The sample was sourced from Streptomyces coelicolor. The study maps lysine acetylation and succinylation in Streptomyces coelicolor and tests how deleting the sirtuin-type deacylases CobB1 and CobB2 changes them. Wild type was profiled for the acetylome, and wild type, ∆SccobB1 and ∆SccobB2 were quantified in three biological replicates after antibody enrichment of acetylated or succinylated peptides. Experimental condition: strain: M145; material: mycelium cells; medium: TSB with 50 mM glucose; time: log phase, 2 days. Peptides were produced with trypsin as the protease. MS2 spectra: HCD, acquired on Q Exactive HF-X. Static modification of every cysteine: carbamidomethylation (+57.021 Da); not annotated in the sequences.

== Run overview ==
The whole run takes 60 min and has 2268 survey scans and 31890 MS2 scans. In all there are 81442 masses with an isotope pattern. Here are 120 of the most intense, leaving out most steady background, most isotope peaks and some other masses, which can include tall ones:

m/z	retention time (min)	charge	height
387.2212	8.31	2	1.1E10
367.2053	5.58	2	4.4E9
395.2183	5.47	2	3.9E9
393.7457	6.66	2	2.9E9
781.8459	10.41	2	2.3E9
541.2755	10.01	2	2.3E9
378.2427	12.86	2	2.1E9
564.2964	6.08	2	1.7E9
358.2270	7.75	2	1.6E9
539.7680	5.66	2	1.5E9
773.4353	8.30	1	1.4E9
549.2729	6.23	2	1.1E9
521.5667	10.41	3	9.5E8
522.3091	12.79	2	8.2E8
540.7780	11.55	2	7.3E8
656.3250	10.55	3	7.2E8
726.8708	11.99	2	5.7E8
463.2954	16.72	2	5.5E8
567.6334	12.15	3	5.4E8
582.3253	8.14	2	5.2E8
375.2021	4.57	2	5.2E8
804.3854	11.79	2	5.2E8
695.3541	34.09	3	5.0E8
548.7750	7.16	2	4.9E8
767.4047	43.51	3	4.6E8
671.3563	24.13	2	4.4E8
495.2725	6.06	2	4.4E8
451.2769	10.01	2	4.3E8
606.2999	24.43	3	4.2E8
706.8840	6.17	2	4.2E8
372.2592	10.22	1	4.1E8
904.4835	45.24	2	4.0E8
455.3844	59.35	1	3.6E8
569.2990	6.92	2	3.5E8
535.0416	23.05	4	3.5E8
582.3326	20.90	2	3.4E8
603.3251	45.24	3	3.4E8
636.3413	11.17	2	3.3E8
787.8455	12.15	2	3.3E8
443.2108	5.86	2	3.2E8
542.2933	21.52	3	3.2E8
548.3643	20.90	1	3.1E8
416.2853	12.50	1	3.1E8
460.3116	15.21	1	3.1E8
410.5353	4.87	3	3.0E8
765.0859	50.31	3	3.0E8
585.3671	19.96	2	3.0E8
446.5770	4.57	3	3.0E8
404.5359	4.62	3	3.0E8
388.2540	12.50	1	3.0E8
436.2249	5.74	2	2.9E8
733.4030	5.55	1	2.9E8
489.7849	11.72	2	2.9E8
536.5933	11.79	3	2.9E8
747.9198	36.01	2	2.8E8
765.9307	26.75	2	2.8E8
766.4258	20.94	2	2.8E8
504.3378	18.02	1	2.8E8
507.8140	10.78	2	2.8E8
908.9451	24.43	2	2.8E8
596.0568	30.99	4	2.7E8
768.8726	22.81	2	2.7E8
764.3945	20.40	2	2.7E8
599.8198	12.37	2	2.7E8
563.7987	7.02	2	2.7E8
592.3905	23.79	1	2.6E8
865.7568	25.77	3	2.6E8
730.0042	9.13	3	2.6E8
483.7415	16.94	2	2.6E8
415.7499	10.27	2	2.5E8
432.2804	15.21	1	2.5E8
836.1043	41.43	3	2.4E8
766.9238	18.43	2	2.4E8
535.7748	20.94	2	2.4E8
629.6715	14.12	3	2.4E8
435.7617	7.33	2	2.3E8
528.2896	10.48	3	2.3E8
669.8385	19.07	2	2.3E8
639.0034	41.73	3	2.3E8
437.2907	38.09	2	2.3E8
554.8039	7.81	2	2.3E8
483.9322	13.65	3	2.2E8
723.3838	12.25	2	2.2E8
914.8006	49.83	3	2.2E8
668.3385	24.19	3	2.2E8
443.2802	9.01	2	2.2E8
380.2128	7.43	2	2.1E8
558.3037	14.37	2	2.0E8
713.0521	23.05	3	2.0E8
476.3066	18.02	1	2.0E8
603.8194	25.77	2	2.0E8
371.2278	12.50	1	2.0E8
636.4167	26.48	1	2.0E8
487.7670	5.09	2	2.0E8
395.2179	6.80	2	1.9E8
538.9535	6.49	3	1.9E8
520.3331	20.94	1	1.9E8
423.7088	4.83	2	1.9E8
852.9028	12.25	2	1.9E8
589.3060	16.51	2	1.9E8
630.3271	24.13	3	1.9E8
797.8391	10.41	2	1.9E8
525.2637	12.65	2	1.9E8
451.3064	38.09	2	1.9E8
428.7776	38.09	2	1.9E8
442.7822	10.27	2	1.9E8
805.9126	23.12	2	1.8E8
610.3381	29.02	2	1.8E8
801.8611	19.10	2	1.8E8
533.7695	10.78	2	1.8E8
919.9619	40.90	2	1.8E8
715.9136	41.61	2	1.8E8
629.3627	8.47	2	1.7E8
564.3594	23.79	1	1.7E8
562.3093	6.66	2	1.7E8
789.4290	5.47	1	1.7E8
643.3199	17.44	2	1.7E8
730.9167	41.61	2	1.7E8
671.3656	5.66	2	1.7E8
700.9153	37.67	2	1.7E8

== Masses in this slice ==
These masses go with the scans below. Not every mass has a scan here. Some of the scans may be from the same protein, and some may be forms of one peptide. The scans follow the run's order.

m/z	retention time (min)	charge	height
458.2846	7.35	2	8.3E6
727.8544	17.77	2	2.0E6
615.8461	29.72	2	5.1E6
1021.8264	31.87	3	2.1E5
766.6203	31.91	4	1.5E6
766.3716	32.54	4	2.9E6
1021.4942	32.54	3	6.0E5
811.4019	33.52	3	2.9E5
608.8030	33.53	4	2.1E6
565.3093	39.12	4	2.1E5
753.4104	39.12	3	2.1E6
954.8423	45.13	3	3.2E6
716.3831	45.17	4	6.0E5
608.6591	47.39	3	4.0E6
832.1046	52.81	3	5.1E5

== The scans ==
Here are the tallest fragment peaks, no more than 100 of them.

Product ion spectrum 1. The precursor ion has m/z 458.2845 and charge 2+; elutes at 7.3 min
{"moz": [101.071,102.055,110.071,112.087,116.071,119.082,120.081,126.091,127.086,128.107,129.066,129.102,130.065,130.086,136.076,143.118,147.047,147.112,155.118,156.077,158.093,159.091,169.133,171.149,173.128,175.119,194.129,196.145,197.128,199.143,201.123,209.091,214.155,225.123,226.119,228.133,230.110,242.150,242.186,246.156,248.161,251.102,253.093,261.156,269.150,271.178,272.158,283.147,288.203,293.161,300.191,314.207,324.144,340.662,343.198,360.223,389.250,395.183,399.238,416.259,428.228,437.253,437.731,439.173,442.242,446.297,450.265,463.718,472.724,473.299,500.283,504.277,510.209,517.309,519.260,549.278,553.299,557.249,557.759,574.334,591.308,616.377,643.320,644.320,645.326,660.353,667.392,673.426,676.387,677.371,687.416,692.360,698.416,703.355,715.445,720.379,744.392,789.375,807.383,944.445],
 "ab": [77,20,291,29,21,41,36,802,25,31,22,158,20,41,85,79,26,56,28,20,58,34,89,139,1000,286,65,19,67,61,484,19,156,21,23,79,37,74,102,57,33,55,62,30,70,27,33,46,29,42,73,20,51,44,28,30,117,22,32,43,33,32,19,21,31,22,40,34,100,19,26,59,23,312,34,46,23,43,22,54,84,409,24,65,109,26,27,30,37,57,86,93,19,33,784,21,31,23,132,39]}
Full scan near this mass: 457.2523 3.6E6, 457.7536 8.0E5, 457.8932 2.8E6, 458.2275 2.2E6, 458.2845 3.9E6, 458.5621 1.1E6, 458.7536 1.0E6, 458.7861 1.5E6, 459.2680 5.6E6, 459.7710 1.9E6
Assignment: TVVVTK[Acetyl]AR
How sure: highly likely, 95%
Could also be: none
Marked peaks:
  175.119 y(1) +R
  246.156 y(2) +A
  416.259 y(3) +K[Acetyl]
  517.309 y(4) +T
  616.377 y(5) +V
  715.445 y(6) +V
  201.123 b(2) +TV
  300.191 b(3) +V
  158.093 y(1)-NH3
  399.238 y(3)-NH3
  500.283 y(4)-NH3
  698.416 y(6)-NH3
  173.128 a(2)
  171.149 internal-VV-CO
  199.143 internal-VV
  214.155 internal-K[Acetyl]A-CO
  242.150 internal-K[Acetyl]A
  272.158 internal-TK[Acetyl]
  343.198 internal-TK[Acetyl]A
  112.087 imm(R-NH3)
  126.091 imm(K(ac)-NH3)
  143.118 imm(K(ac))

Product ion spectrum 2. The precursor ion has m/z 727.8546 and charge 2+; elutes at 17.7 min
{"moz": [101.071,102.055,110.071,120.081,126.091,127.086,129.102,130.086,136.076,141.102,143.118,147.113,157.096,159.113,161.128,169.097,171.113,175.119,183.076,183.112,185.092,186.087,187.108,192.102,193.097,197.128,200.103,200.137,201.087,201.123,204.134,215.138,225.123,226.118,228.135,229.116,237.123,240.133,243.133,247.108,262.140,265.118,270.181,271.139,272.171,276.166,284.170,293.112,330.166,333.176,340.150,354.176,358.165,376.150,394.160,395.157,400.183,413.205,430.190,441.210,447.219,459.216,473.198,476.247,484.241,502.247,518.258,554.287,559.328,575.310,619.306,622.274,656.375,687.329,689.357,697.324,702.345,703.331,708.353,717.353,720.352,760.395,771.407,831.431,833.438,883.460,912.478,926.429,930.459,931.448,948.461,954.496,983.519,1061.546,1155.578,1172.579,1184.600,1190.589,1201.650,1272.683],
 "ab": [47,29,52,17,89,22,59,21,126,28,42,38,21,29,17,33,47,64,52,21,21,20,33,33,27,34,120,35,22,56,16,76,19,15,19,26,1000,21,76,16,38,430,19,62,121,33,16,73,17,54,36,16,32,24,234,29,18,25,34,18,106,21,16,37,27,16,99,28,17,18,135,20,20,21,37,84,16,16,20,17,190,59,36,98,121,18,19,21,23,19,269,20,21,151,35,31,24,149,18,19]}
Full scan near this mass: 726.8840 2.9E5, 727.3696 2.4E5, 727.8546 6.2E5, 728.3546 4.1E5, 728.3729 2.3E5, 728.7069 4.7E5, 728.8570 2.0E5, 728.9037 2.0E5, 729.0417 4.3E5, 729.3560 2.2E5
Assignment: TYEIDLTTANADK
How sure: almost certain, 99%
Could also be: none
Marked peaks:
  147.113 y(1) +K
  262.140 y(2) +D
  333.176 y(3) +A
  447.219 y(4) +N
  518.258 y(5) +A
  619.306 y(6) +T
  720.352 y(7) +T
  833.438 y(8) +L
  948.461 y(9) +D
  1061.546 y(10) +I
  1190.589 y(11) +E
  265.118 b(2) +TY
  394.160 b(3) +E
  622.274 b(5) +ID
  129.102 y(1)-H2O
  130.086 y(1)-NH3
  430.190 y(4)-NH3
  702.345 y(7)-H2O
  703.331 y(7)-NH3
  930.459 y(9)-H2O
  1172.579 y(11)-H2O
  247.108 b(2)-H2O
  376.150 b(3)-H2O
  237.123 a(2)
  186.087 internal-AN
  197.128 internal-LT-H2O
  201.123 internal-ID-CO
  215.138 internal-LT
  225.123 internal-EI-H2O
  229.116 internal-ID
  243.133 internal-EI
  293.112 internal-YE
  330.166 internal-DLT
  102.055 imm(E)
  136.076 imm(Y)

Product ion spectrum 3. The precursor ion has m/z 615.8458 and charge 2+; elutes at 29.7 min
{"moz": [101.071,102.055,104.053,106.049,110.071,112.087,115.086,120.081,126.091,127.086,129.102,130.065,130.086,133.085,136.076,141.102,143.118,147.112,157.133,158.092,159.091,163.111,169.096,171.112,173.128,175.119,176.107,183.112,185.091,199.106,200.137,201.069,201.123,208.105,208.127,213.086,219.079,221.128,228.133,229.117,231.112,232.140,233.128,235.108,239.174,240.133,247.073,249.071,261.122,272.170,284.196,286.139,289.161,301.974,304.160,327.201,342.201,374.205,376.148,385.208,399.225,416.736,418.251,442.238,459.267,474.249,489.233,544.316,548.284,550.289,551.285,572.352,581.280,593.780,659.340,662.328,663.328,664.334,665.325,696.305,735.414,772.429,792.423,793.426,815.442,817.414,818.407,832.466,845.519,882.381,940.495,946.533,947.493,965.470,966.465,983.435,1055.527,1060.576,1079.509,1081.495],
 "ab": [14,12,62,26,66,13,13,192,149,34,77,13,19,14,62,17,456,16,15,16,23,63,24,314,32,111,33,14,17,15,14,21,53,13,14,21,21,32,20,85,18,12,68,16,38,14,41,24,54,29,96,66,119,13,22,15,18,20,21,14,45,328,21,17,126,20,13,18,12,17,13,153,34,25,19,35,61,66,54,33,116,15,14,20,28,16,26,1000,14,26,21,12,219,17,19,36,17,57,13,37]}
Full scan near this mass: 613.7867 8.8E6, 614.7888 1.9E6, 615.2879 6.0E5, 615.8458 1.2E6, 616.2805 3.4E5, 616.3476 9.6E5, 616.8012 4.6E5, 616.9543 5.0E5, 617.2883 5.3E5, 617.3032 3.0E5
Assignment: GLLDPYLK[Acetyl]GGR
How sure: almost certain, 99%
Could also be: none
Marked peaks:
  175.119 y(1) +R
  232.140 y(2) +G
  289.161 y(3) +G
  459.267 y(4) +K[Acetyl]
  572.352 y(5) +L
  735.414 y(6) +Y
  832.466 y(7) +P
  416.736 y(7)++
  947.493 y(8) +D
  474.249 y(8)++
  1060.576 y(9) +L
  171.112 b(2) +GL
  284.196 b(3) +L
  399.225 b(4) +D
  659.340 b(6) +PY
  772.429 b(7) +L
  158.092 y(1)-NH3
  442.238 y(4)-NH3
  815.442 y(7)-NH3
  143.118 a(2)
  185.091 internal-DP-CO
  200.137 internal-K[Acetyl]G-CO
  201.123 internal-LD-CO
  213.086 internal-DP
  228.133 internal-K[Acetyl]G
  229.117 internal-LD
  233.128 internal-PY-CO
  261.122 internal-PY
  342.201 internal-LLD
  374.205 internal-PYL
  376.148 internal-DPY
  489.233 internal-LDPY
  112.087 imm(R-NH3)
  126.091 imm(K(ac)-NH3)
  136.076 imm(Y)

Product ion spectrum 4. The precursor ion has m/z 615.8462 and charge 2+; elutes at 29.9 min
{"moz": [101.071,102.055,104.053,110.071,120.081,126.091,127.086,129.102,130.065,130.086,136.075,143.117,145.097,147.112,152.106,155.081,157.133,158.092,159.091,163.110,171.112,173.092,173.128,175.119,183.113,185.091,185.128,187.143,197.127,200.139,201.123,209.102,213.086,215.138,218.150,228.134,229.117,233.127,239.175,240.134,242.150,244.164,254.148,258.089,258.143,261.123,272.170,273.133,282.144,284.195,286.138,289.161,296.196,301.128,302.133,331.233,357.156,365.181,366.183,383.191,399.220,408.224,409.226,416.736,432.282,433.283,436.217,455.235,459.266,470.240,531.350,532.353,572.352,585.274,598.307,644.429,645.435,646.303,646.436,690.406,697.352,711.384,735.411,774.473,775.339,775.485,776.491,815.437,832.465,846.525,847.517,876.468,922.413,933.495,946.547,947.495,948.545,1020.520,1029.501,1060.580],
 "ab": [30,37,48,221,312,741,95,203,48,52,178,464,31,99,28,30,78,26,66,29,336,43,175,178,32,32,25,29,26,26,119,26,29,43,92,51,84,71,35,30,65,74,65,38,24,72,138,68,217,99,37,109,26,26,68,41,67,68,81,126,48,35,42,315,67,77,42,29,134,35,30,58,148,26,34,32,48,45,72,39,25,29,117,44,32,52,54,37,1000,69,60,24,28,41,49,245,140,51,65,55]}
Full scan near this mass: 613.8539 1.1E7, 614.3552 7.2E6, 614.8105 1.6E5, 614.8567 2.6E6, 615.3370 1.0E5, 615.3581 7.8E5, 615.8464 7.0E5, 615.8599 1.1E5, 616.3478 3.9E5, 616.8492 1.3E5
Same precursor as scan 3 and at about the same time. Shared peaks include that scan's y(3), y(4), y(5), y(6), y(7), y(7)++, y(8) and y(9).
Assignment: GLLDPYLK[Acetyl]GGR
How sure: almost certain, 99%
Could also be: none
Marked peaks:
  175.119 y(1) +R
  289.161 y(3) +GG
  459.266 y(4) +K[Acetyl]
  572.352 y(5) +L
  735.411 y(6) +Y
  832.465 y(7) +P
  416.736 y(7)++
  947.495 y(8) +D
  1060.580 y(9) +L
  171.112 b(2) +GL
  284.195 b(3) +L
  399.220 b(4) +D
  158.092 y(1)-NH3
  815.437 y(7)-NH3
  408.224 y(7)-NH3++
  143.117 a(2)
  126.091 imm(K(ac)-NH3)
  136.075 imm(Y)

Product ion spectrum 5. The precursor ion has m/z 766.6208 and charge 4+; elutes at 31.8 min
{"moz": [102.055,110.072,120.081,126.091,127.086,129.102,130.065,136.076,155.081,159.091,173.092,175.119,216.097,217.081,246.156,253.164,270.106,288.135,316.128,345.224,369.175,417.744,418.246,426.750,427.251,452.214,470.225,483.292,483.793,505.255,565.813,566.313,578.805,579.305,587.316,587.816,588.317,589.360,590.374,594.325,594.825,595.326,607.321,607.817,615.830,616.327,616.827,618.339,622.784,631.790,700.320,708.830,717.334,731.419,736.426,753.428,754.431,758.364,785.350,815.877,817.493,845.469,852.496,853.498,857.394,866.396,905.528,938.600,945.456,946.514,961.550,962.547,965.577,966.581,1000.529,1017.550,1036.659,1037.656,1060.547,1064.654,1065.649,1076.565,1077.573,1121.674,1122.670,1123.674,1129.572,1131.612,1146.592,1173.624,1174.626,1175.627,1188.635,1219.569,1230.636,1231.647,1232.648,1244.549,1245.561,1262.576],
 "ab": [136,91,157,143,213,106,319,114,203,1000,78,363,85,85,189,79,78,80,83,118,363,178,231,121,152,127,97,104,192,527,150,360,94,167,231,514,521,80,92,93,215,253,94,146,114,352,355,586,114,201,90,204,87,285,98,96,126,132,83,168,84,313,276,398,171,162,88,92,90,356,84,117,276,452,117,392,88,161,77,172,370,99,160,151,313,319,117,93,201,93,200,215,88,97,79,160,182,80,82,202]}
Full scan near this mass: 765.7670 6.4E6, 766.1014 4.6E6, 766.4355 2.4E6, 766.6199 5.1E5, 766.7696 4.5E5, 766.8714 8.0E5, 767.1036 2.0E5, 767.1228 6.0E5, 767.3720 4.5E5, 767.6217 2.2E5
Assignment: EALHEHGK[Carbamyl]TSEPGVDTWEATNLLCVAR
How sure: highly likely, 85%
Could also be: none of these (less likely, 15%)
Marked peaks:
  175.119 y(1) +R
  246.156 y(2) +A
  345.224 y(3) +V
  505.255 y(4) +C
  618.339 y(5) +L
  731.419 y(6) +L
  845.469 y(7) +N
  946.514 y(8) +T
  1017.550 y(9) +A
  1146.592 y(10) +E
  717.334 b(6)
  945.456 b(8) +GK[Carbamyl]
  1262.576 b(11) +TSE
  631.790 b(11)++
  708.830 b(13)++ +PG
  758.364 b(14)++ +V
  815.877 b(15)++ +D
  866.396 b(16)++ +T
  1000.529 y(9)-NH3
  1129.572 y(10)-NH3
  1245.561 b(11)-NH3
  622.784 b(11)-H2O++
  700.320 b(13)-NH3++
  857.394 b(16)-H2O++
  102.055 a(1)
  173.092 a(2)
  369.175 internal-PGVD
  470.225 internal-PGVDT
  110.072 imm(H)
  159.091 imm(W)

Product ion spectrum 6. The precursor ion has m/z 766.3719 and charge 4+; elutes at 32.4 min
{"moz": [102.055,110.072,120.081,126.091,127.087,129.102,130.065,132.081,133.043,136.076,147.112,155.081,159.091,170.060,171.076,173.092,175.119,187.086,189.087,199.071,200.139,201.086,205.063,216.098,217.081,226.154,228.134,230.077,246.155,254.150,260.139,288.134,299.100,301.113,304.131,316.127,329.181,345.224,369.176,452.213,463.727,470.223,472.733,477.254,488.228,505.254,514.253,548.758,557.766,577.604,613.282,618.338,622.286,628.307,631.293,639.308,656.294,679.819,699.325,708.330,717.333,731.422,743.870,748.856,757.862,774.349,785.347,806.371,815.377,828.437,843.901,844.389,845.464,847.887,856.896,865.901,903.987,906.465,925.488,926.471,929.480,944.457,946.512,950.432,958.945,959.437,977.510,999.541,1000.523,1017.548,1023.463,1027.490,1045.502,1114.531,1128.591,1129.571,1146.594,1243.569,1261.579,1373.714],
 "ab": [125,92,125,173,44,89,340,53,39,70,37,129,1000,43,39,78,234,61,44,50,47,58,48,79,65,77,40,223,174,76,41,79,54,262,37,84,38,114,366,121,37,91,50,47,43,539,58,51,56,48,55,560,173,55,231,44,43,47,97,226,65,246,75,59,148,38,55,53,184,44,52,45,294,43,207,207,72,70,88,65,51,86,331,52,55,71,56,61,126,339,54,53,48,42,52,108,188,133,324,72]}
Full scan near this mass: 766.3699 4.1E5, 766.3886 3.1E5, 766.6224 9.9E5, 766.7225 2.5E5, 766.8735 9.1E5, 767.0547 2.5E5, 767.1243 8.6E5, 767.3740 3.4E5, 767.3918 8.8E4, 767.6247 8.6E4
Compared with scan 5, this peptide measures about 1.00 Da lighter. Recurring here: that scan's y(3), y(4), y(5), y(6), y(7), y(8), y(9) and y(10). Moved by the same mass, divided by the ion's charge: that scan's b(8) to 944.457, b(11) to 1261.579, b(11)++ to 631.293, b(13)++ to 708.330, b(14)++ to 757.862.
Assignment: EALHEHGK[Acetyl]TSEPGVDTWEATNLLCVAR
How sure: almost certain, 99%
Could also be: none
Marked peaks:
  175.119 y(1) +R
  246.155 y(2) +A
  345.224 y(3) +V
  505.254 y(4) +C
  618.338 y(5) +L
  731.422 y(6) +L
  845.464 y(7) +N
  946.512 y(8) +T
  1017.548 y(9) +A
  1146.594 y(10) +E
  201.086 b(2) +EA
  717.333 b(6)
  774.349 b(7) +G
  944.457 b(8) +K[Acetyl]
  472.733 b(8)++
  1045.502 b(9) +T
  1261.579 b(11) +SE
  631.293 b(11)++
  679.819 b(12)++ +P
  708.330 b(13)++ +G
  757.862 b(14)++ +V
  815.377 b(15)++ +D
  865.901 b(16)++ +T
  577.604 b(16)+++
  958.945 b(17)++ +W
  1023.463 b(18)++ +E
  488.228 y(4)-NH3
  828.437 y(7)-NH3
  929.480 y(8)-NH3
  999.541 y(9)-H2O
  1000.523 y(9)-NH3
  1128.591 y(10)-H2O
  1129.571 y(10)-NH3
  699.325 b(6)-H2O
  463.727 b(8)-H2O++
  1027.490 b(9)-H2O
  514.253 b(9)-H2O++
  1114.531 b(10)-H2O
  557.766 b(10)-H2O++
  1243.569 b(11)-H2O
  622.286 b(11)-H2O++
  748.856 b(14)-H2O++
  806.371 b(15)-H2O++
  856.896 b(16)-H2O++
  950.432 b(17)-NH3++
  102.055 a(1)
  173.092 a(2)
  127.087 internal-PG-CO
  155.081 internal-PG
  171.076 internal-TS-H2O
  189.087 internal-TS
  199.071 internal-SE-H2O
  200.139 internal-GK[Acetyl]-CO
  216.098 internal-TN
  217.081 internal-SE
  228.134 internal-GK[Acetyl]
  254.150 internal-PGV
  260.139 internal-TW-CO
  288.134 internal-TW
  316.127 internal-WE
  329.181 internal-GK[Acetyl]T
  369.176 internal-PGVD
  470.223 internal-PGVDT
  110.072 imm(H)
  126.091 imm(K(ac)-NH3)
  133.043 imm(C(cam))
  159.091 imm(W)

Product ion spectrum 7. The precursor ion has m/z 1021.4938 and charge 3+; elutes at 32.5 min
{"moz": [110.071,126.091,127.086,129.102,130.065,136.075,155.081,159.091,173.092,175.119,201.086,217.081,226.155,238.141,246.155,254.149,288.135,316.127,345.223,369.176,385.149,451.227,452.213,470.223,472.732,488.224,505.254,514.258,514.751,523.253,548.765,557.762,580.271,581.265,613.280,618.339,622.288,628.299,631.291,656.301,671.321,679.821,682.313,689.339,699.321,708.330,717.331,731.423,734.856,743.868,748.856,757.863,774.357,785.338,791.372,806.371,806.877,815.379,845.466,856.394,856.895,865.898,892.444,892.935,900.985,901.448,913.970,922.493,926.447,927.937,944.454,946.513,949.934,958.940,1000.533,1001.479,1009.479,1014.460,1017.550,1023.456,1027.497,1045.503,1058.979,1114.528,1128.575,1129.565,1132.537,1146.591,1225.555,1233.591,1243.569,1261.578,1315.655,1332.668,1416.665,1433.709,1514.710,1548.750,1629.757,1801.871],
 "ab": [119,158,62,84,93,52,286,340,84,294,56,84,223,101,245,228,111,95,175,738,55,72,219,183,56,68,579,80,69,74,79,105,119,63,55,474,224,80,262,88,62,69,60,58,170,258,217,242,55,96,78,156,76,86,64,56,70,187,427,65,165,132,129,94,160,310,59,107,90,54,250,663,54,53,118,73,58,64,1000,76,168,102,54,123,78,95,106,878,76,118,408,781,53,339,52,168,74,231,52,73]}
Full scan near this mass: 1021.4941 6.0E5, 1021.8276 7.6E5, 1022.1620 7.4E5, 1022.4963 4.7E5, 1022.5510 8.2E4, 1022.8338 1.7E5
Same neutral mass as scan 6, at another charge and at about the same time. Shared peaks include that scan's y(3), y(4), y(5), y(6), y(7), y(8), y(9) and y(10).
Assignment: EALHEHGK[Acetyl]TSEPGVDTWEATNLLCVAR
How sure: almost certain, 99%
Could also be: none
Marked peaks:
  175.119 y(1) +R
  246.155 y(2) +A
  345.223 y(3) +V
  505.254 y(4) +C
  618.339 y(5) +L
  731.423 y(6) +L
  845.466 y(7) +N
  946.513 y(8) +T
  1017.550 y(9) +A
  1146.591 y(10) +E
  1332.668 y(11) +W
  1433.709 y(12) +T
  1548.750 y(13) +D
  1801.871 y(16) +PGV
  901.448 y(16)++
  1009.479 y(18)++ +SE
  201.086 b(2) +EA
  451.227 b(4) +LH
  580.271 b(5) +E
  717.331 b(6) +H
  774.357 b(7) +G
  944.454 b(8) +K[Acetyl]
  472.732 b(8)++
  1045.503 b(9) +T
  523.253 b(9)++
  1132.537 b(10) +S
  1261.578 b(11) +E
  631.291 b(11)++
  679.821 b(12)++ +P
  708.330 b(13)++ +G
  1514.710 b(14) +V
  757.863 b(14)++
  1629.757 b(15) +D
  815.379 b(15)++
  865.898 b(16)++ +T
  958.940 b(17)++ +W
  1023.456 b(18)++ +E
  1058.979 b(19)++ +A
  488.224 y(4)-NH3
  1000.533 y(9)-NH3
  1128.575 y(10)-H2O
  1129.565 y(10)-NH3
  1315.655 y(11)-NH3
  892.444 y(16)-H2O++
  892.935 y(16)-NH3++
  1233.591 y(22)-NH3++
  699.321 b(6)-H2O
  926.447 b(8)-H2O
  1027.497 b(9)-H2O
  1114.528 b(10)-H2O
  557.762 b(10)-H2O++
  1243.569 b(11)-H2O
  622.288 b(11)-H2O++
  748.856 b(14)-H2O++
  806.371 b(15)-H2O++
  856.895 b(16)-H2O++
  949.934 b(17)-H2O++
  1014.460 b(18)-H2O++
  173.092 a(2)
  689.339 a(6)
  127.086 internal-PG-CO
  155.081 internal-PG
  217.081 internal-SE
  254.149 internal-PGV
  288.135 internal-TW
  316.127 internal-WE
  369.176 internal-PGVD
  470.223 internal-PGVDT
  656.301 internal-PGVDTW
  110.071 imm(H)
  126.091 imm(K(ac)-NH3)
  159.091 imm(W)
  806.877 b(15)-H2O++ 13C

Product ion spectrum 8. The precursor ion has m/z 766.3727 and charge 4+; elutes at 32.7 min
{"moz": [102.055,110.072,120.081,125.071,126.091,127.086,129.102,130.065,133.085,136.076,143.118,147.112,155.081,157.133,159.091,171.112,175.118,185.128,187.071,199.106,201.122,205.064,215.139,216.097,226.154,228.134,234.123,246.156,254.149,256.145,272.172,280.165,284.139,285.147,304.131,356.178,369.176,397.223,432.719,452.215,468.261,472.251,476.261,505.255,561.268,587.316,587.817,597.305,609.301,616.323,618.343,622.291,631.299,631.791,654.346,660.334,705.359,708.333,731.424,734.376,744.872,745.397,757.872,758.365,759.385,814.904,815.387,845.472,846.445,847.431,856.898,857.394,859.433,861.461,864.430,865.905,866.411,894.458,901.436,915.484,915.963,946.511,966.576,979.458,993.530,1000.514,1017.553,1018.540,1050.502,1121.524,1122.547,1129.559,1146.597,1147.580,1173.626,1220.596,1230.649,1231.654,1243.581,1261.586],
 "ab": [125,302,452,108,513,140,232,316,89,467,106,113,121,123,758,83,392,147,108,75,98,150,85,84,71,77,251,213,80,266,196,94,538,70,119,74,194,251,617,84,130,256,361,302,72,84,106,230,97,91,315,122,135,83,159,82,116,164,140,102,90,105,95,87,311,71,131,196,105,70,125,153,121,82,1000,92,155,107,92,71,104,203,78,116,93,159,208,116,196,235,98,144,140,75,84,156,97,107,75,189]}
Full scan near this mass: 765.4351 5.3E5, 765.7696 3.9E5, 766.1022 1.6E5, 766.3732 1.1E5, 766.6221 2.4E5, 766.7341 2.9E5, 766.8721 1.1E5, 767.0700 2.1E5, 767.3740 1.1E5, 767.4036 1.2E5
The same neutral mass as scan 7, in a different charge state and at about the same time. The peaks in common include that scan's y(4), y(5), y(6), y(7), y(8), y(9), y(10) and y(16)++.
Assignment: EALHEHGK[Acetyl]TSEPGVDTWEATNLLCVAR
How sure: almost certain, 98%
Could also be: none
Marked peaks:
  175.118 y(1) +R
  246.156 y(2) +A
  505.255 y(4) +CV
  618.343 y(5) +L
  731.424 y(6) +L
  845.472 y(7) +N
  946.511 y(8) +T
  1017.553 y(9) +A
  1146.597 y(10) +E
  901.436 y(16)++
  1261.586 b(11)
  631.299 b(11)++
  708.333 b(13)++ +PG
  757.872 b(14)++ +V
  815.387 b(15)++ +D
  865.905 b(16)++ +T
  1000.514 y(9)-NH3
  1129.559 y(10)-NH3
  1243.581 b(11)-H2O
  622.291 b(11)-H2O++
  856.898 b(16)-H2O++
  857.394 b(16)-NH3++
  102.055 a(1)
  254.149 internal-PGV
  369.176 internal-PGVD
  110.072 imm(H)
  126.091 imm(K(ac)-NH3)
  143.118 imm(K(ac))
  159.091 imm(W)
  866.411 b(16)++ 13C

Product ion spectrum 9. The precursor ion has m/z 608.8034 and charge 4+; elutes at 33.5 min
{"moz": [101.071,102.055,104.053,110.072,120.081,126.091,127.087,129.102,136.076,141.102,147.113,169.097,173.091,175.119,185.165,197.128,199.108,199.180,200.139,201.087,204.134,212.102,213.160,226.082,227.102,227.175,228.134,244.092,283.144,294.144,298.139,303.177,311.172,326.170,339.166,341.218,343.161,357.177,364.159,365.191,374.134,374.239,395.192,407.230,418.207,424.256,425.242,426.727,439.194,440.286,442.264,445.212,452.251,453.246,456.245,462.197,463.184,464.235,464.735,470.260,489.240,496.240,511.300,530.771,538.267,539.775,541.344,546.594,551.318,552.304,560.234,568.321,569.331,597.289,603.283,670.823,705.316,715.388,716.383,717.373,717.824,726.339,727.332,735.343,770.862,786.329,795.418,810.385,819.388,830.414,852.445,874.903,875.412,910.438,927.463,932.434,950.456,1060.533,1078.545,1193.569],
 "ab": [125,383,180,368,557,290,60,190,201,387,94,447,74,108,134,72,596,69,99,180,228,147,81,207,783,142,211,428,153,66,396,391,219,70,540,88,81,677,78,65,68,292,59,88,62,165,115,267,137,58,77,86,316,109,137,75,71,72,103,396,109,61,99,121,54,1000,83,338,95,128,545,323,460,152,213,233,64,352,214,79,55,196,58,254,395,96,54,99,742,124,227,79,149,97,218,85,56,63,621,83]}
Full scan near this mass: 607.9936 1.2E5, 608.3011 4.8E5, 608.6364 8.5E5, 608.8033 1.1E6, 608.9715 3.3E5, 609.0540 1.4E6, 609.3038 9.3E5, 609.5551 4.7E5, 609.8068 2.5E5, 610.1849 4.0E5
Assignment: ENLLVPEPAEFDPEHFGHK[Acetyl]GK
How sure: almost certain, 99%
Could also be: none
Marked peaks:
  147.113 y(1) +K
  204.134 y(2) +G
  374.239 y(3) +K[Acetyl]
  511.300 y(4) +H
  568.321 y(5) +G
  715.388 y(6) +F
  852.445 y(7) +H
  426.727 y(7)++
  1078.545 y(9) +PE
  539.775 y(9)++
  1193.569 y(10) +D
  597.289 y(10)++
  670.823 y(11)++ +F
  735.343 y(12)++ +E
  770.862 y(13)++ +A
  819.388 y(14)++ +P
  546.594 y(14)+++
  932.434 y(16)++ +PE
  244.092 b(2) +EN
  357.177 b(3) +L
  470.260 b(4) +L
  569.331 b(5) +V
  795.418 b(7) +PE
  129.102 y(1)-H2O
  1060.533 y(9)-H2O
  530.771 y(9)-H2O++
  726.339 y(12)-H2O++
  810.385 y(14)-H2O++
  874.903 y(15)-H2O++
  226.082 b(2)-H2O
  339.166 b(3)-H2O
  452.251 b(4)-H2O
  551.318 b(5)-H2O
  552.304 b(5)-NH3
  102.055 a(1)
  442.264 a(4)
  141.102 internal-PA-CO
  169.097 internal-PA
  173.091 internal-AE-CO
  185.165 internal-LV-CO
  197.128 internal-VP
  199.108 internal-PE-CO
  199.180 internal-LL-CO
  200.139 internal-NL-CO
  201.087 internal-AE
  213.160 internal-LV
  227.102 internal-PE
  227.175 internal-LL
  228.134 internal-NL
  298.139 internal-EPA
  326.170 internal-VPE
  341.218 internal-NLL
  364.159 internal-PEH
  365.191 internal-GHK[Acetyl]
  395.192 internal-PEPA
  440.286 internal-NLLV
  463.184 internal-AEFD
  560.234 internal-PAEFD
  110.072 imm(H)
  120.081 imm(F)
  126.091 imm(K(ac)-NH3)
  875.412 y(15)-H2O++ 13C

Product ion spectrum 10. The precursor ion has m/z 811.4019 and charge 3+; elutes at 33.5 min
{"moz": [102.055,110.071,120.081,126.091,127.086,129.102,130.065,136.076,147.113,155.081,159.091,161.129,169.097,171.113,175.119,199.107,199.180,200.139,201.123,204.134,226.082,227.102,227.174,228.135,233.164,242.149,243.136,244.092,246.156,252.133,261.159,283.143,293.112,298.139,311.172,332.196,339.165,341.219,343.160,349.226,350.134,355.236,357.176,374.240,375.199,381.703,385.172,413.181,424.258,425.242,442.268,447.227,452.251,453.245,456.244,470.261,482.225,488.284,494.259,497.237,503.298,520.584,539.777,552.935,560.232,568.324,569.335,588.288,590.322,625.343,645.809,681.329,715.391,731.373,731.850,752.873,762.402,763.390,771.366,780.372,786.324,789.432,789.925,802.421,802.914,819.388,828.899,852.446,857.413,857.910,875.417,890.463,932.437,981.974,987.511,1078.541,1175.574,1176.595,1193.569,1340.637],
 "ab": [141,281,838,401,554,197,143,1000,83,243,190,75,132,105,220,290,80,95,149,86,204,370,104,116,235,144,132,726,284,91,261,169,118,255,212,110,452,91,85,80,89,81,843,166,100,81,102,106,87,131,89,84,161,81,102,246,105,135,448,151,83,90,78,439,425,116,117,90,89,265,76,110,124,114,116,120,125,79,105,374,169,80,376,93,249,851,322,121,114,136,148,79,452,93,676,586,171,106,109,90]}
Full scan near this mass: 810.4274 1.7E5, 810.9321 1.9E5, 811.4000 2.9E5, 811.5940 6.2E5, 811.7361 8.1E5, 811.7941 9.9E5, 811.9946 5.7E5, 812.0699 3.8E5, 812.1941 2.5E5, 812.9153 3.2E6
The same neutral mass as scan 9, in a different charge state and at about the same time. Shared peaks include scan 9's y(5), y(6), y(7), y(9), y(9)++, y(10), y(14)++ and y(16)++.
Assignment: ENLLVPEPAEFDPEHFGHK[Acetyl]GK
How sure: almost certain, 99%
Could also be: none
Marked peaks:
  147.113 y(1) +K
  204.134 y(2) +G
  374.240 y(3) +K[Acetyl]
  568.324 y(5) +GH
  715.391 y(6) +F
  852.446 y(7) +H
  1078.541 y(9) +PE
  539.777 y(9)++
  1193.569 y(10) +D
  1340.637 y(11) +F
  819.388 y(14)++ +PAE
  932.437 y(16)++ +PE
  981.974 y(17)++ +V
  244.092 b(2) +EN
  357.176 b(3) +L
  470.261 b(4) +L
  569.335 b(5) +V
  129.102 y(1)-H2O
  1175.574 y(10)-H2O
  588.288 y(10)-H2O++
  226.082 b(2)-H2O
  339.165 b(3)-H2O
  452.251 b(4)-H2O
  102.055 a(1)
  442.268 a(4)
  298.139 internal-EPA
  341.219 internal-NLL
  560.232 internal-PAEFD
  110.071 imm(H)
  120.081 imm(F)
  126.091 imm(K(ac)-NH3)

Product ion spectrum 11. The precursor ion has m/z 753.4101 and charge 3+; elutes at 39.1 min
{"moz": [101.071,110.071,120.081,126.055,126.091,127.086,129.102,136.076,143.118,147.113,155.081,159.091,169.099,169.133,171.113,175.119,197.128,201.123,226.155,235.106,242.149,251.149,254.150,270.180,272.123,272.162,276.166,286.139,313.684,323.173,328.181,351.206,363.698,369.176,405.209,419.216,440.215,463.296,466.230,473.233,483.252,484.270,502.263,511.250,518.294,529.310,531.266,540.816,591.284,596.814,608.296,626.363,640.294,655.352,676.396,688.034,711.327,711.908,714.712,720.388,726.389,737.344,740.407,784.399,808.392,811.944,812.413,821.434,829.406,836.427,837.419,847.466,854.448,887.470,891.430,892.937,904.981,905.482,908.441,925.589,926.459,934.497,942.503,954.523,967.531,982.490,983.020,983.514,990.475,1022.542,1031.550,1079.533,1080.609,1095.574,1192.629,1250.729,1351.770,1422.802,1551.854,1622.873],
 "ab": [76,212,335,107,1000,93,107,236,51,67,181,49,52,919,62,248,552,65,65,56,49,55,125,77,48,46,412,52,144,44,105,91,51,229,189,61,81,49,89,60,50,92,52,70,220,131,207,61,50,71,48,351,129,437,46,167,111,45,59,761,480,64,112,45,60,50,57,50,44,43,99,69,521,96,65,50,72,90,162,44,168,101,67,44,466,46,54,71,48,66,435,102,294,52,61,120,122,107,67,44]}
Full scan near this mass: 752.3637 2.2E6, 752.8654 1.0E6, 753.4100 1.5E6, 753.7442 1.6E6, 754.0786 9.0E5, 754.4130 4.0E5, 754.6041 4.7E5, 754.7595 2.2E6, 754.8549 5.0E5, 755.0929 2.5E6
Assignment: VPPGVDAAEATK[Acetyl]LLQAHLETR
How sure: almost certain, 99%
Could also be: none
Marked peaks:
  175.119 y(1) +R
  276.166 y(2) +T
  405.209 y(3) +E
  518.294 y(4) +L
  655.352 y(5) +H
  328.181 y(5)++
  726.389 y(6) +A
  363.698 y(6)++
  854.448 y(7) +Q
  967.531 y(8) +L
  484.270 y(8)++
  1080.609 y(9) +L
  540.816 y(9)++
  1250.729 y(10) +K[Acetyl]
  1351.770 y(11) +T
  676.396 y(11)++
  1422.802 y(12) +A
  711.908 y(12)++
  1551.854 y(13) +E
  1622.873 y(14) +A
  811.944 y(14)++
  847.466 y(15)++ +A
  904.981 y(16)++ +D
  954.523 y(17)++ +V
  983.020 y(18)++ +G
  1031.550 y(19)++ +P
  688.034 y(19)+++
  720.388 y(20)+++ +P
  197.128 b(2) +VP
  351.206 b(4) +PG
  836.427 b(9)
  837.419 y(7)-NH3
  419.216 y(7)-NH3++
  1022.542 y(19)-H2O++
  983.514 b(19)-NH3++
  169.133 a(2)
  127.086 internal-PG-CO
  155.081 internal-PG
  242.149 internal-LQ
  251.149 internal-HL
  254.150 internal-PGV
  272.123 internal-GVD
  272.162 internal-TK[Acetyl]
  286.139 internal-VDA
  369.176 internal-PGVD
  440.215 internal-PGVDA
  466.230 internal-PPGVD
  511.250 internal-PGVDAA
  101.071 imm(Q)
  110.071 imm(H)
  126.091 imm(K(ac)-NH3)
  143.118 imm(K(ac))
  905.482 y(16)++ 13C

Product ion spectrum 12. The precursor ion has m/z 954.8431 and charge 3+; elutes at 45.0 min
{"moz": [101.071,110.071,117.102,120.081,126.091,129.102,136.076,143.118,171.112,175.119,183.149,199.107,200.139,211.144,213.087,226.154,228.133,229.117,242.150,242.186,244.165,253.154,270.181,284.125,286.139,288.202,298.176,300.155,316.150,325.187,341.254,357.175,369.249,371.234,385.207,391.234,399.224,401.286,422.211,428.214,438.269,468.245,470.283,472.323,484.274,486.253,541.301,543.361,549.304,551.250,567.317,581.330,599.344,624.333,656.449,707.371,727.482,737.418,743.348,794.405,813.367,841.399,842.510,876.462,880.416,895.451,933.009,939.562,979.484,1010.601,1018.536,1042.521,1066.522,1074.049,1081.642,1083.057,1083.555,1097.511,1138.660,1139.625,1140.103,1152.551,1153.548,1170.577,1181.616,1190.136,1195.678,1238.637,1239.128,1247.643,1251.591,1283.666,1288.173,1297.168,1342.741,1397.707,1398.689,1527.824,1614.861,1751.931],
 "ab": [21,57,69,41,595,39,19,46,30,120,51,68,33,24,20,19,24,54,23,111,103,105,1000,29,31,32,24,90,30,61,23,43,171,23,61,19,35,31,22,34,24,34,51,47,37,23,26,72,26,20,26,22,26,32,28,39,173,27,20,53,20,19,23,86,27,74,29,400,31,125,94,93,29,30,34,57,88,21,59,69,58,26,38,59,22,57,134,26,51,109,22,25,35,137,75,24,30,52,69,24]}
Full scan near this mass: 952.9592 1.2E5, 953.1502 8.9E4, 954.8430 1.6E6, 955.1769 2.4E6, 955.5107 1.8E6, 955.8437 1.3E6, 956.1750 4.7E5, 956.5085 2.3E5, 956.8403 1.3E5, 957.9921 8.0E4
Assignment: VK[Acetyl]VDTLEGNLHSGQFGGAAPDALAALIR
How sure: almost certain, 99%
Could also be: none
Marked peaks:
  175.119 y(1) +R
  288.202 y(2) +I
  401.286 y(3) +L
  472.323 y(4) +A
  543.361 y(5) +A
  656.449 y(6) +L
  727.482 y(7) +A
  842.510 y(8) +D
  939.562 y(9) +P
  470.283 y(9)++
  1010.601 y(10) +A
  1081.642 y(11) +A
  1138.660 y(12) +G
  1195.678 y(13) +G
  1342.741 y(14) +F
  1527.824 y(16) +GQ
  1614.861 y(17) +S
  1751.931 y(18) +H
  876.462 y(18)++
  933.009 y(19)++ +L
  1018.536 y(21)++ +GN
  1083.057 y(22)++ +E
  1190.136 y(24)++ +TL
  1247.643 y(25)++ +D
  1297.168 y(26)++ +V
  270.181 b(2) +VK[Acetyl]
  369.249 b(3) +V
  484.274 b(4) +D
  1288.173 b(26)++
  1074.049 y(22)-H2O++
  1181.616 y(24)-NH3++
  1238.637 y(25)-H2O++
  1239.128 y(25)-NH3++
  253.154 b(2)-NH3
  567.317 b(5)-H2O
  242.186 a(2)
  341.254 a(3)
  200.139 internal-NL-CO
  213.087 internal-PD
  228.133 internal-NL
  284.125 internal-APD
  300.155 internal-LEG
  316.150 internal-VDT
  385.207 internal-K[Acetyl]VD
  422.211 internal-GNLH
  468.245 internal-PDALA
  486.253 internal-K[Acetyl]VDT
  101.071 imm(Q)
  110.071 imm(H)
  120.081 imm(F)
  126.091 imm(K(ac)-NH3)
  143.118 imm(K(ac))
  1083.555 y(22)++ 13C

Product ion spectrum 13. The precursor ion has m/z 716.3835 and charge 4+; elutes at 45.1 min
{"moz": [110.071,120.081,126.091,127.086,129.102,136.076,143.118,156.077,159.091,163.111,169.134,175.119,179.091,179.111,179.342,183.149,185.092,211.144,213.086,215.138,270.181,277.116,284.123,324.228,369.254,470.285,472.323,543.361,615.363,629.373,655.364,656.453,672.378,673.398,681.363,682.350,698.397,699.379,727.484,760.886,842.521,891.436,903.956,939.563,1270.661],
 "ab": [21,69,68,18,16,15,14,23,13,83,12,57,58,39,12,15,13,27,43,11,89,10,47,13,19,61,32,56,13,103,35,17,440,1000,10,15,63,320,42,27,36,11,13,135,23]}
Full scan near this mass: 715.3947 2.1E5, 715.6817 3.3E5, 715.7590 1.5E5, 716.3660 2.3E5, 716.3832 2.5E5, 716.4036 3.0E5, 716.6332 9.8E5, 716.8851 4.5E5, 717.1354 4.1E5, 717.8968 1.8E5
The same neutral mass as scan 12, at another charge and at about the same time. Shared peaks include that scan's y(1), y(4), y(5), y(6), y(7), y(8), y(9) and y(9)++.
Assignment: VK[Acetyl]VDTLEGNLHSGQFGGAAPDALAALIR
How sure: highly likely, 90%
Could also be: none
Marked peaks:
  175.119 y(1) +R
  472.323 y(4) +ALI
  543.361 y(5) +A
  656.453 y(6) +L
  727.484 y(7) +A
  842.521 y(8) +D
  939.563 y(9) +P
  470.285 y(9)++
  270.181 b(2) +VK[Acetyl]
  369.254 b(3) +V
  698.397 b(6) +DTL
  760.886 b(14)++
  891.436 b(17)++ +FGG
  284.123 internal-APD
  110.071 imm(H)
  120.081 imm(F)
  126.091 imm(K(ac)-NH3)
  143.118 imm(K(ac))

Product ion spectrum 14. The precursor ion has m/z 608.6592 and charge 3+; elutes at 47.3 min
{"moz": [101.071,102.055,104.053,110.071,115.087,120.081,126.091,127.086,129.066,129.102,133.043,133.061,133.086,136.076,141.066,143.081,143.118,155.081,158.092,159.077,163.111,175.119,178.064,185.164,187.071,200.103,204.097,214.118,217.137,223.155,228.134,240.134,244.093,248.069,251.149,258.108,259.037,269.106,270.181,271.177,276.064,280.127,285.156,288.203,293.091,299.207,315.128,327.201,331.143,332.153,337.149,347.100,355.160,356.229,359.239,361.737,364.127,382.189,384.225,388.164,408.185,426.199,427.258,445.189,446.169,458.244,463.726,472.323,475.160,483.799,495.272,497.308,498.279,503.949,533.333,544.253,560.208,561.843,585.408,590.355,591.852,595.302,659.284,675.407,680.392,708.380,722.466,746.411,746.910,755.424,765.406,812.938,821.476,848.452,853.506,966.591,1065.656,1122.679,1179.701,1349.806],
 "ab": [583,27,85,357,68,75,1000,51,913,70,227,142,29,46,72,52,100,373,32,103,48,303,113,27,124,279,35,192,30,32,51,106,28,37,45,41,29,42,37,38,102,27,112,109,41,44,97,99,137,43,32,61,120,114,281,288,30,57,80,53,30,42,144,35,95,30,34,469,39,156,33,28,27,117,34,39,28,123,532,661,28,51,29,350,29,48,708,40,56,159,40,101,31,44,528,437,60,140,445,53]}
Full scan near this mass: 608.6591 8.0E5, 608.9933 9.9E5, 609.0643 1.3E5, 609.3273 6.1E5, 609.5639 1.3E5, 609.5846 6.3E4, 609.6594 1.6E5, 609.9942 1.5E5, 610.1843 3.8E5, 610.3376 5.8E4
Assignment: GAADCK[Acetyl]GGVLMHLLALR
How sure: almost certain, 99%
Could also be: none
Marked peaks:
  175.119 y(1) +R
  288.203 y(2) +L
  359.239 y(3) +A
  472.323 y(4) +L
  585.408 y(5) +L
  722.466 y(6) +H
  361.737 y(6)++
  853.506 y(7) +M
  427.258 y(7)++
  966.591 y(8) +L
  483.799 y(8)++
  1065.656 y(9) +V
  533.333 y(9)++
  1122.679 y(10) +G
  561.843 y(10)++
  1179.701 y(11) +G
  590.355 y(11)++
  1349.806 y(12) +K[Acetyl]
  675.407 y(12)++
  755.424 y(13)++ +C
  812.938 y(14)++ +D
  848.452 y(15)++ +A
  129.066 b(2) +GA
  200.103 b(3) +A
  315.128 b(4) +D
  475.160 b(5) +C
  158.092 y(1)-NH3
  271.177 y(2)-NH3
  746.910 y(13)-NH3++
  101.071 a(2)
  115.087 internal-AA-CO
  143.081 internal-AA
  159.077 internal-AD-CO
  187.071 internal-AD
  214.118 internal-GGV
  223.155 internal-HL-CO
  228.134 internal-K[Acetyl]G
  248.069 internal-DC-CO
  251.149 internal-HL
  258.108 internal-AAD
  269.106 internal-MH
  270.181 internal-GVL
  276.064 internal-DC
  285.156 internal-K[Acetyl]GG
  327.201 internal-GGVL
  331.143 internal-CK[Acetyl]
  347.100 internal-ADC
  382.189 internal-LMH
  384.225 internal-K[Acetyl]GGV
  388.164 internal-CK[Acetyl]G
  445.189 internal-CK[Acetyl]GG
  446.169 internal-DCK[Acetyl]
  495.272 internal-LMHL
  104.053 imm(M)
  110.071 imm(H)
  126.091 imm(K(ac)-NH3)
  133.043 imm(C(cam))
  143.118 imm(K(ac))

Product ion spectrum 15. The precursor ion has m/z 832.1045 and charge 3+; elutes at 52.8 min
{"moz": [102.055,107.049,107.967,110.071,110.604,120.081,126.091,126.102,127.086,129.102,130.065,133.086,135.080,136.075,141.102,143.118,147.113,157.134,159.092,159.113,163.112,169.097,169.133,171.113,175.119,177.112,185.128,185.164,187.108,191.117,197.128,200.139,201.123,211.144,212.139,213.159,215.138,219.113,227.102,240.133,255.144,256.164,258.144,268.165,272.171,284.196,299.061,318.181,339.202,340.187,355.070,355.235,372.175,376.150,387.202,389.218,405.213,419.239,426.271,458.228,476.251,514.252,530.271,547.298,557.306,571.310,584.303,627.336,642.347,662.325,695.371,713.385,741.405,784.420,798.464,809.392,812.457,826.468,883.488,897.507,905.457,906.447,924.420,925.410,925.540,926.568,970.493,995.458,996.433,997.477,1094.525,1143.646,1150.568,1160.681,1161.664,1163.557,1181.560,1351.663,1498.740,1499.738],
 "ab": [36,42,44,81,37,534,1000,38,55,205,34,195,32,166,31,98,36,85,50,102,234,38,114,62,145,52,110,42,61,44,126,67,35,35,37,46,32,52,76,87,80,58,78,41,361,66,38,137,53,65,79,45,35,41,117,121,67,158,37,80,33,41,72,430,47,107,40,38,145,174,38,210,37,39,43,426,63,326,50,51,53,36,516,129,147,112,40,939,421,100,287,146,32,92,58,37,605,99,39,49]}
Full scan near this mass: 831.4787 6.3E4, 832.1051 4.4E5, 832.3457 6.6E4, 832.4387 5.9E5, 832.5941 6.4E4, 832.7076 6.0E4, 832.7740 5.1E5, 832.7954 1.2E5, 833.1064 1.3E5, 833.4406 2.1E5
Assignment: AKEELAALVAFK[Acetyl]SVADFDQFPR
How sure: almost certain, 99%
Could also be: none
Marked peaks:
  175.119 y(1) +R
  272.171 y(2) +P
  419.239 y(3) +F
  547.298 y(4) +Q
  662.325 y(5) +D
  809.392 y(6) +F
  924.420 y(7) +D
  995.458 y(8) +A
  1094.525 y(9) +V
  1181.560 y(10) +S
  1351.663 y(11) +K[Acetyl]
  1498.740 y(12) +F
  200.139 b(2) +AK
  458.228 b(4) +EE
  571.310 b(5) +L
  642.347 b(6) +A
  713.385 b(7) +A
  826.468 b(8) +L
  925.540 b(9) +V
  1143.646 b(11) +AF
  255.144 y(2)-NH3
  530.271 y(4)-NH3
  1163.557 y(10)-H2O
  695.371 b(7)-H2O
  157.134 internal-LA-CO
  159.113 internal-SV-CO
  169.097 internal-SV-H2O
  171.113 internal-VA
  185.128 internal-LA
  185.164 internal-LV-CO
  187.108 internal-SV
  191.117 internal-AF-CO
  213.159 internal-LV
  219.113 internal-AF
  240.133 internal-KE-H2O
  256.164 internal-LAA
  258.144 internal-KE
  284.196 internal-ALV
  318.181 internal-FK[Acetyl]
  355.235 internal-AALV
  372.175 internal-EEL
  387.202 internal-FK[Acetyl]S-H2O
  389.218 internal-AFK[Acetyl]
  405.213 internal-FK[Acetyl]S
  476.251 internal-AFK[Acetyl]S
  102.055 imm(E)
  120.081 imm(F)
  126.091 imm(K(ac)-NH3)
  143.118 imm(K(ac))
  1499.738 y(12) 13C

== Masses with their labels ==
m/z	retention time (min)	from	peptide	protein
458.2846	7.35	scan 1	TVVVTK[Acetyl]AR	nadB
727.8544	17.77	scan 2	TYEIDLTTANADK	Lsr2-like protein (Q9X8N1)
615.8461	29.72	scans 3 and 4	GLLDPYLK[Acetyl]GGR	Lsr2-like protein (Q9X8N1)
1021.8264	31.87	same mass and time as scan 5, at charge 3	EALHEHGK[Carbamyl]TSEPGVDTWEATNLLCVAR	nadB
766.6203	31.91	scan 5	EALHEHGK[Carbamyl]TSEPGVDTWEATNLLCVAR	nadB
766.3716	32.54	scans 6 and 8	EALHEHGK[Acetyl]TSEPGVDTWEATNLLCVAR	nadB
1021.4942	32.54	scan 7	EALHEHGK[Acetyl]TSEPGVDTWEATNLLCVAR	nadB
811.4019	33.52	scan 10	ENLLVPEPAEFDPEHFGHK[Acetyl]GK	alc
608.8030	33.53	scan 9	ENLLVPEPAEFDPEHFGHK[Acetyl]GK	alc
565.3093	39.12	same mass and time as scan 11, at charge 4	VPPGVDAAEATK[Acetyl]LLQAHLETR	Peptidase (Q9K425)
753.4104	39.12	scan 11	VPPGVDAAEATK[Acetyl]LLQAHLETR	Peptidase (Q9K425)
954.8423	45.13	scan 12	VK[Acetyl]VDTLEGNLHSGQFGGAAPDALAALIR	Peptidase (Q9K425)
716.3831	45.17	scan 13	VK[Acetyl]VDTLEGNLHSGQFGGAAPDALAALIR	Peptidase (Q9K425)
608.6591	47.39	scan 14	GAADCK[Acetyl]GGVLMHLLALR	Peptidase (Q9K425)
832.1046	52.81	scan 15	AKEELAALVAFK[Acetyl]SVADFDQFPR	Peptidase (Q9K425)

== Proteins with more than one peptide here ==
- Scans 1, 5, 6, 7 and 8: 2 peptides of L-aspartate oxidase (nadB, Q9X8N8). These scans cover residues 44-51 and 485-511 of its 580 residues.
- Scans 2, 3 and 4: 2 peptides of Lsr2-like protein (SCO3375, Q9X8N1). These scans cover residues 30-42 and 45-55 of its 111 residues.
- Scans 11, 12, 13, 14 and 15: 4 peptides of Peptidase (SCO1074, Q9K425). These scans cover residues 17-38, 120-136, 206-233 and 323-343 of its 451 residues.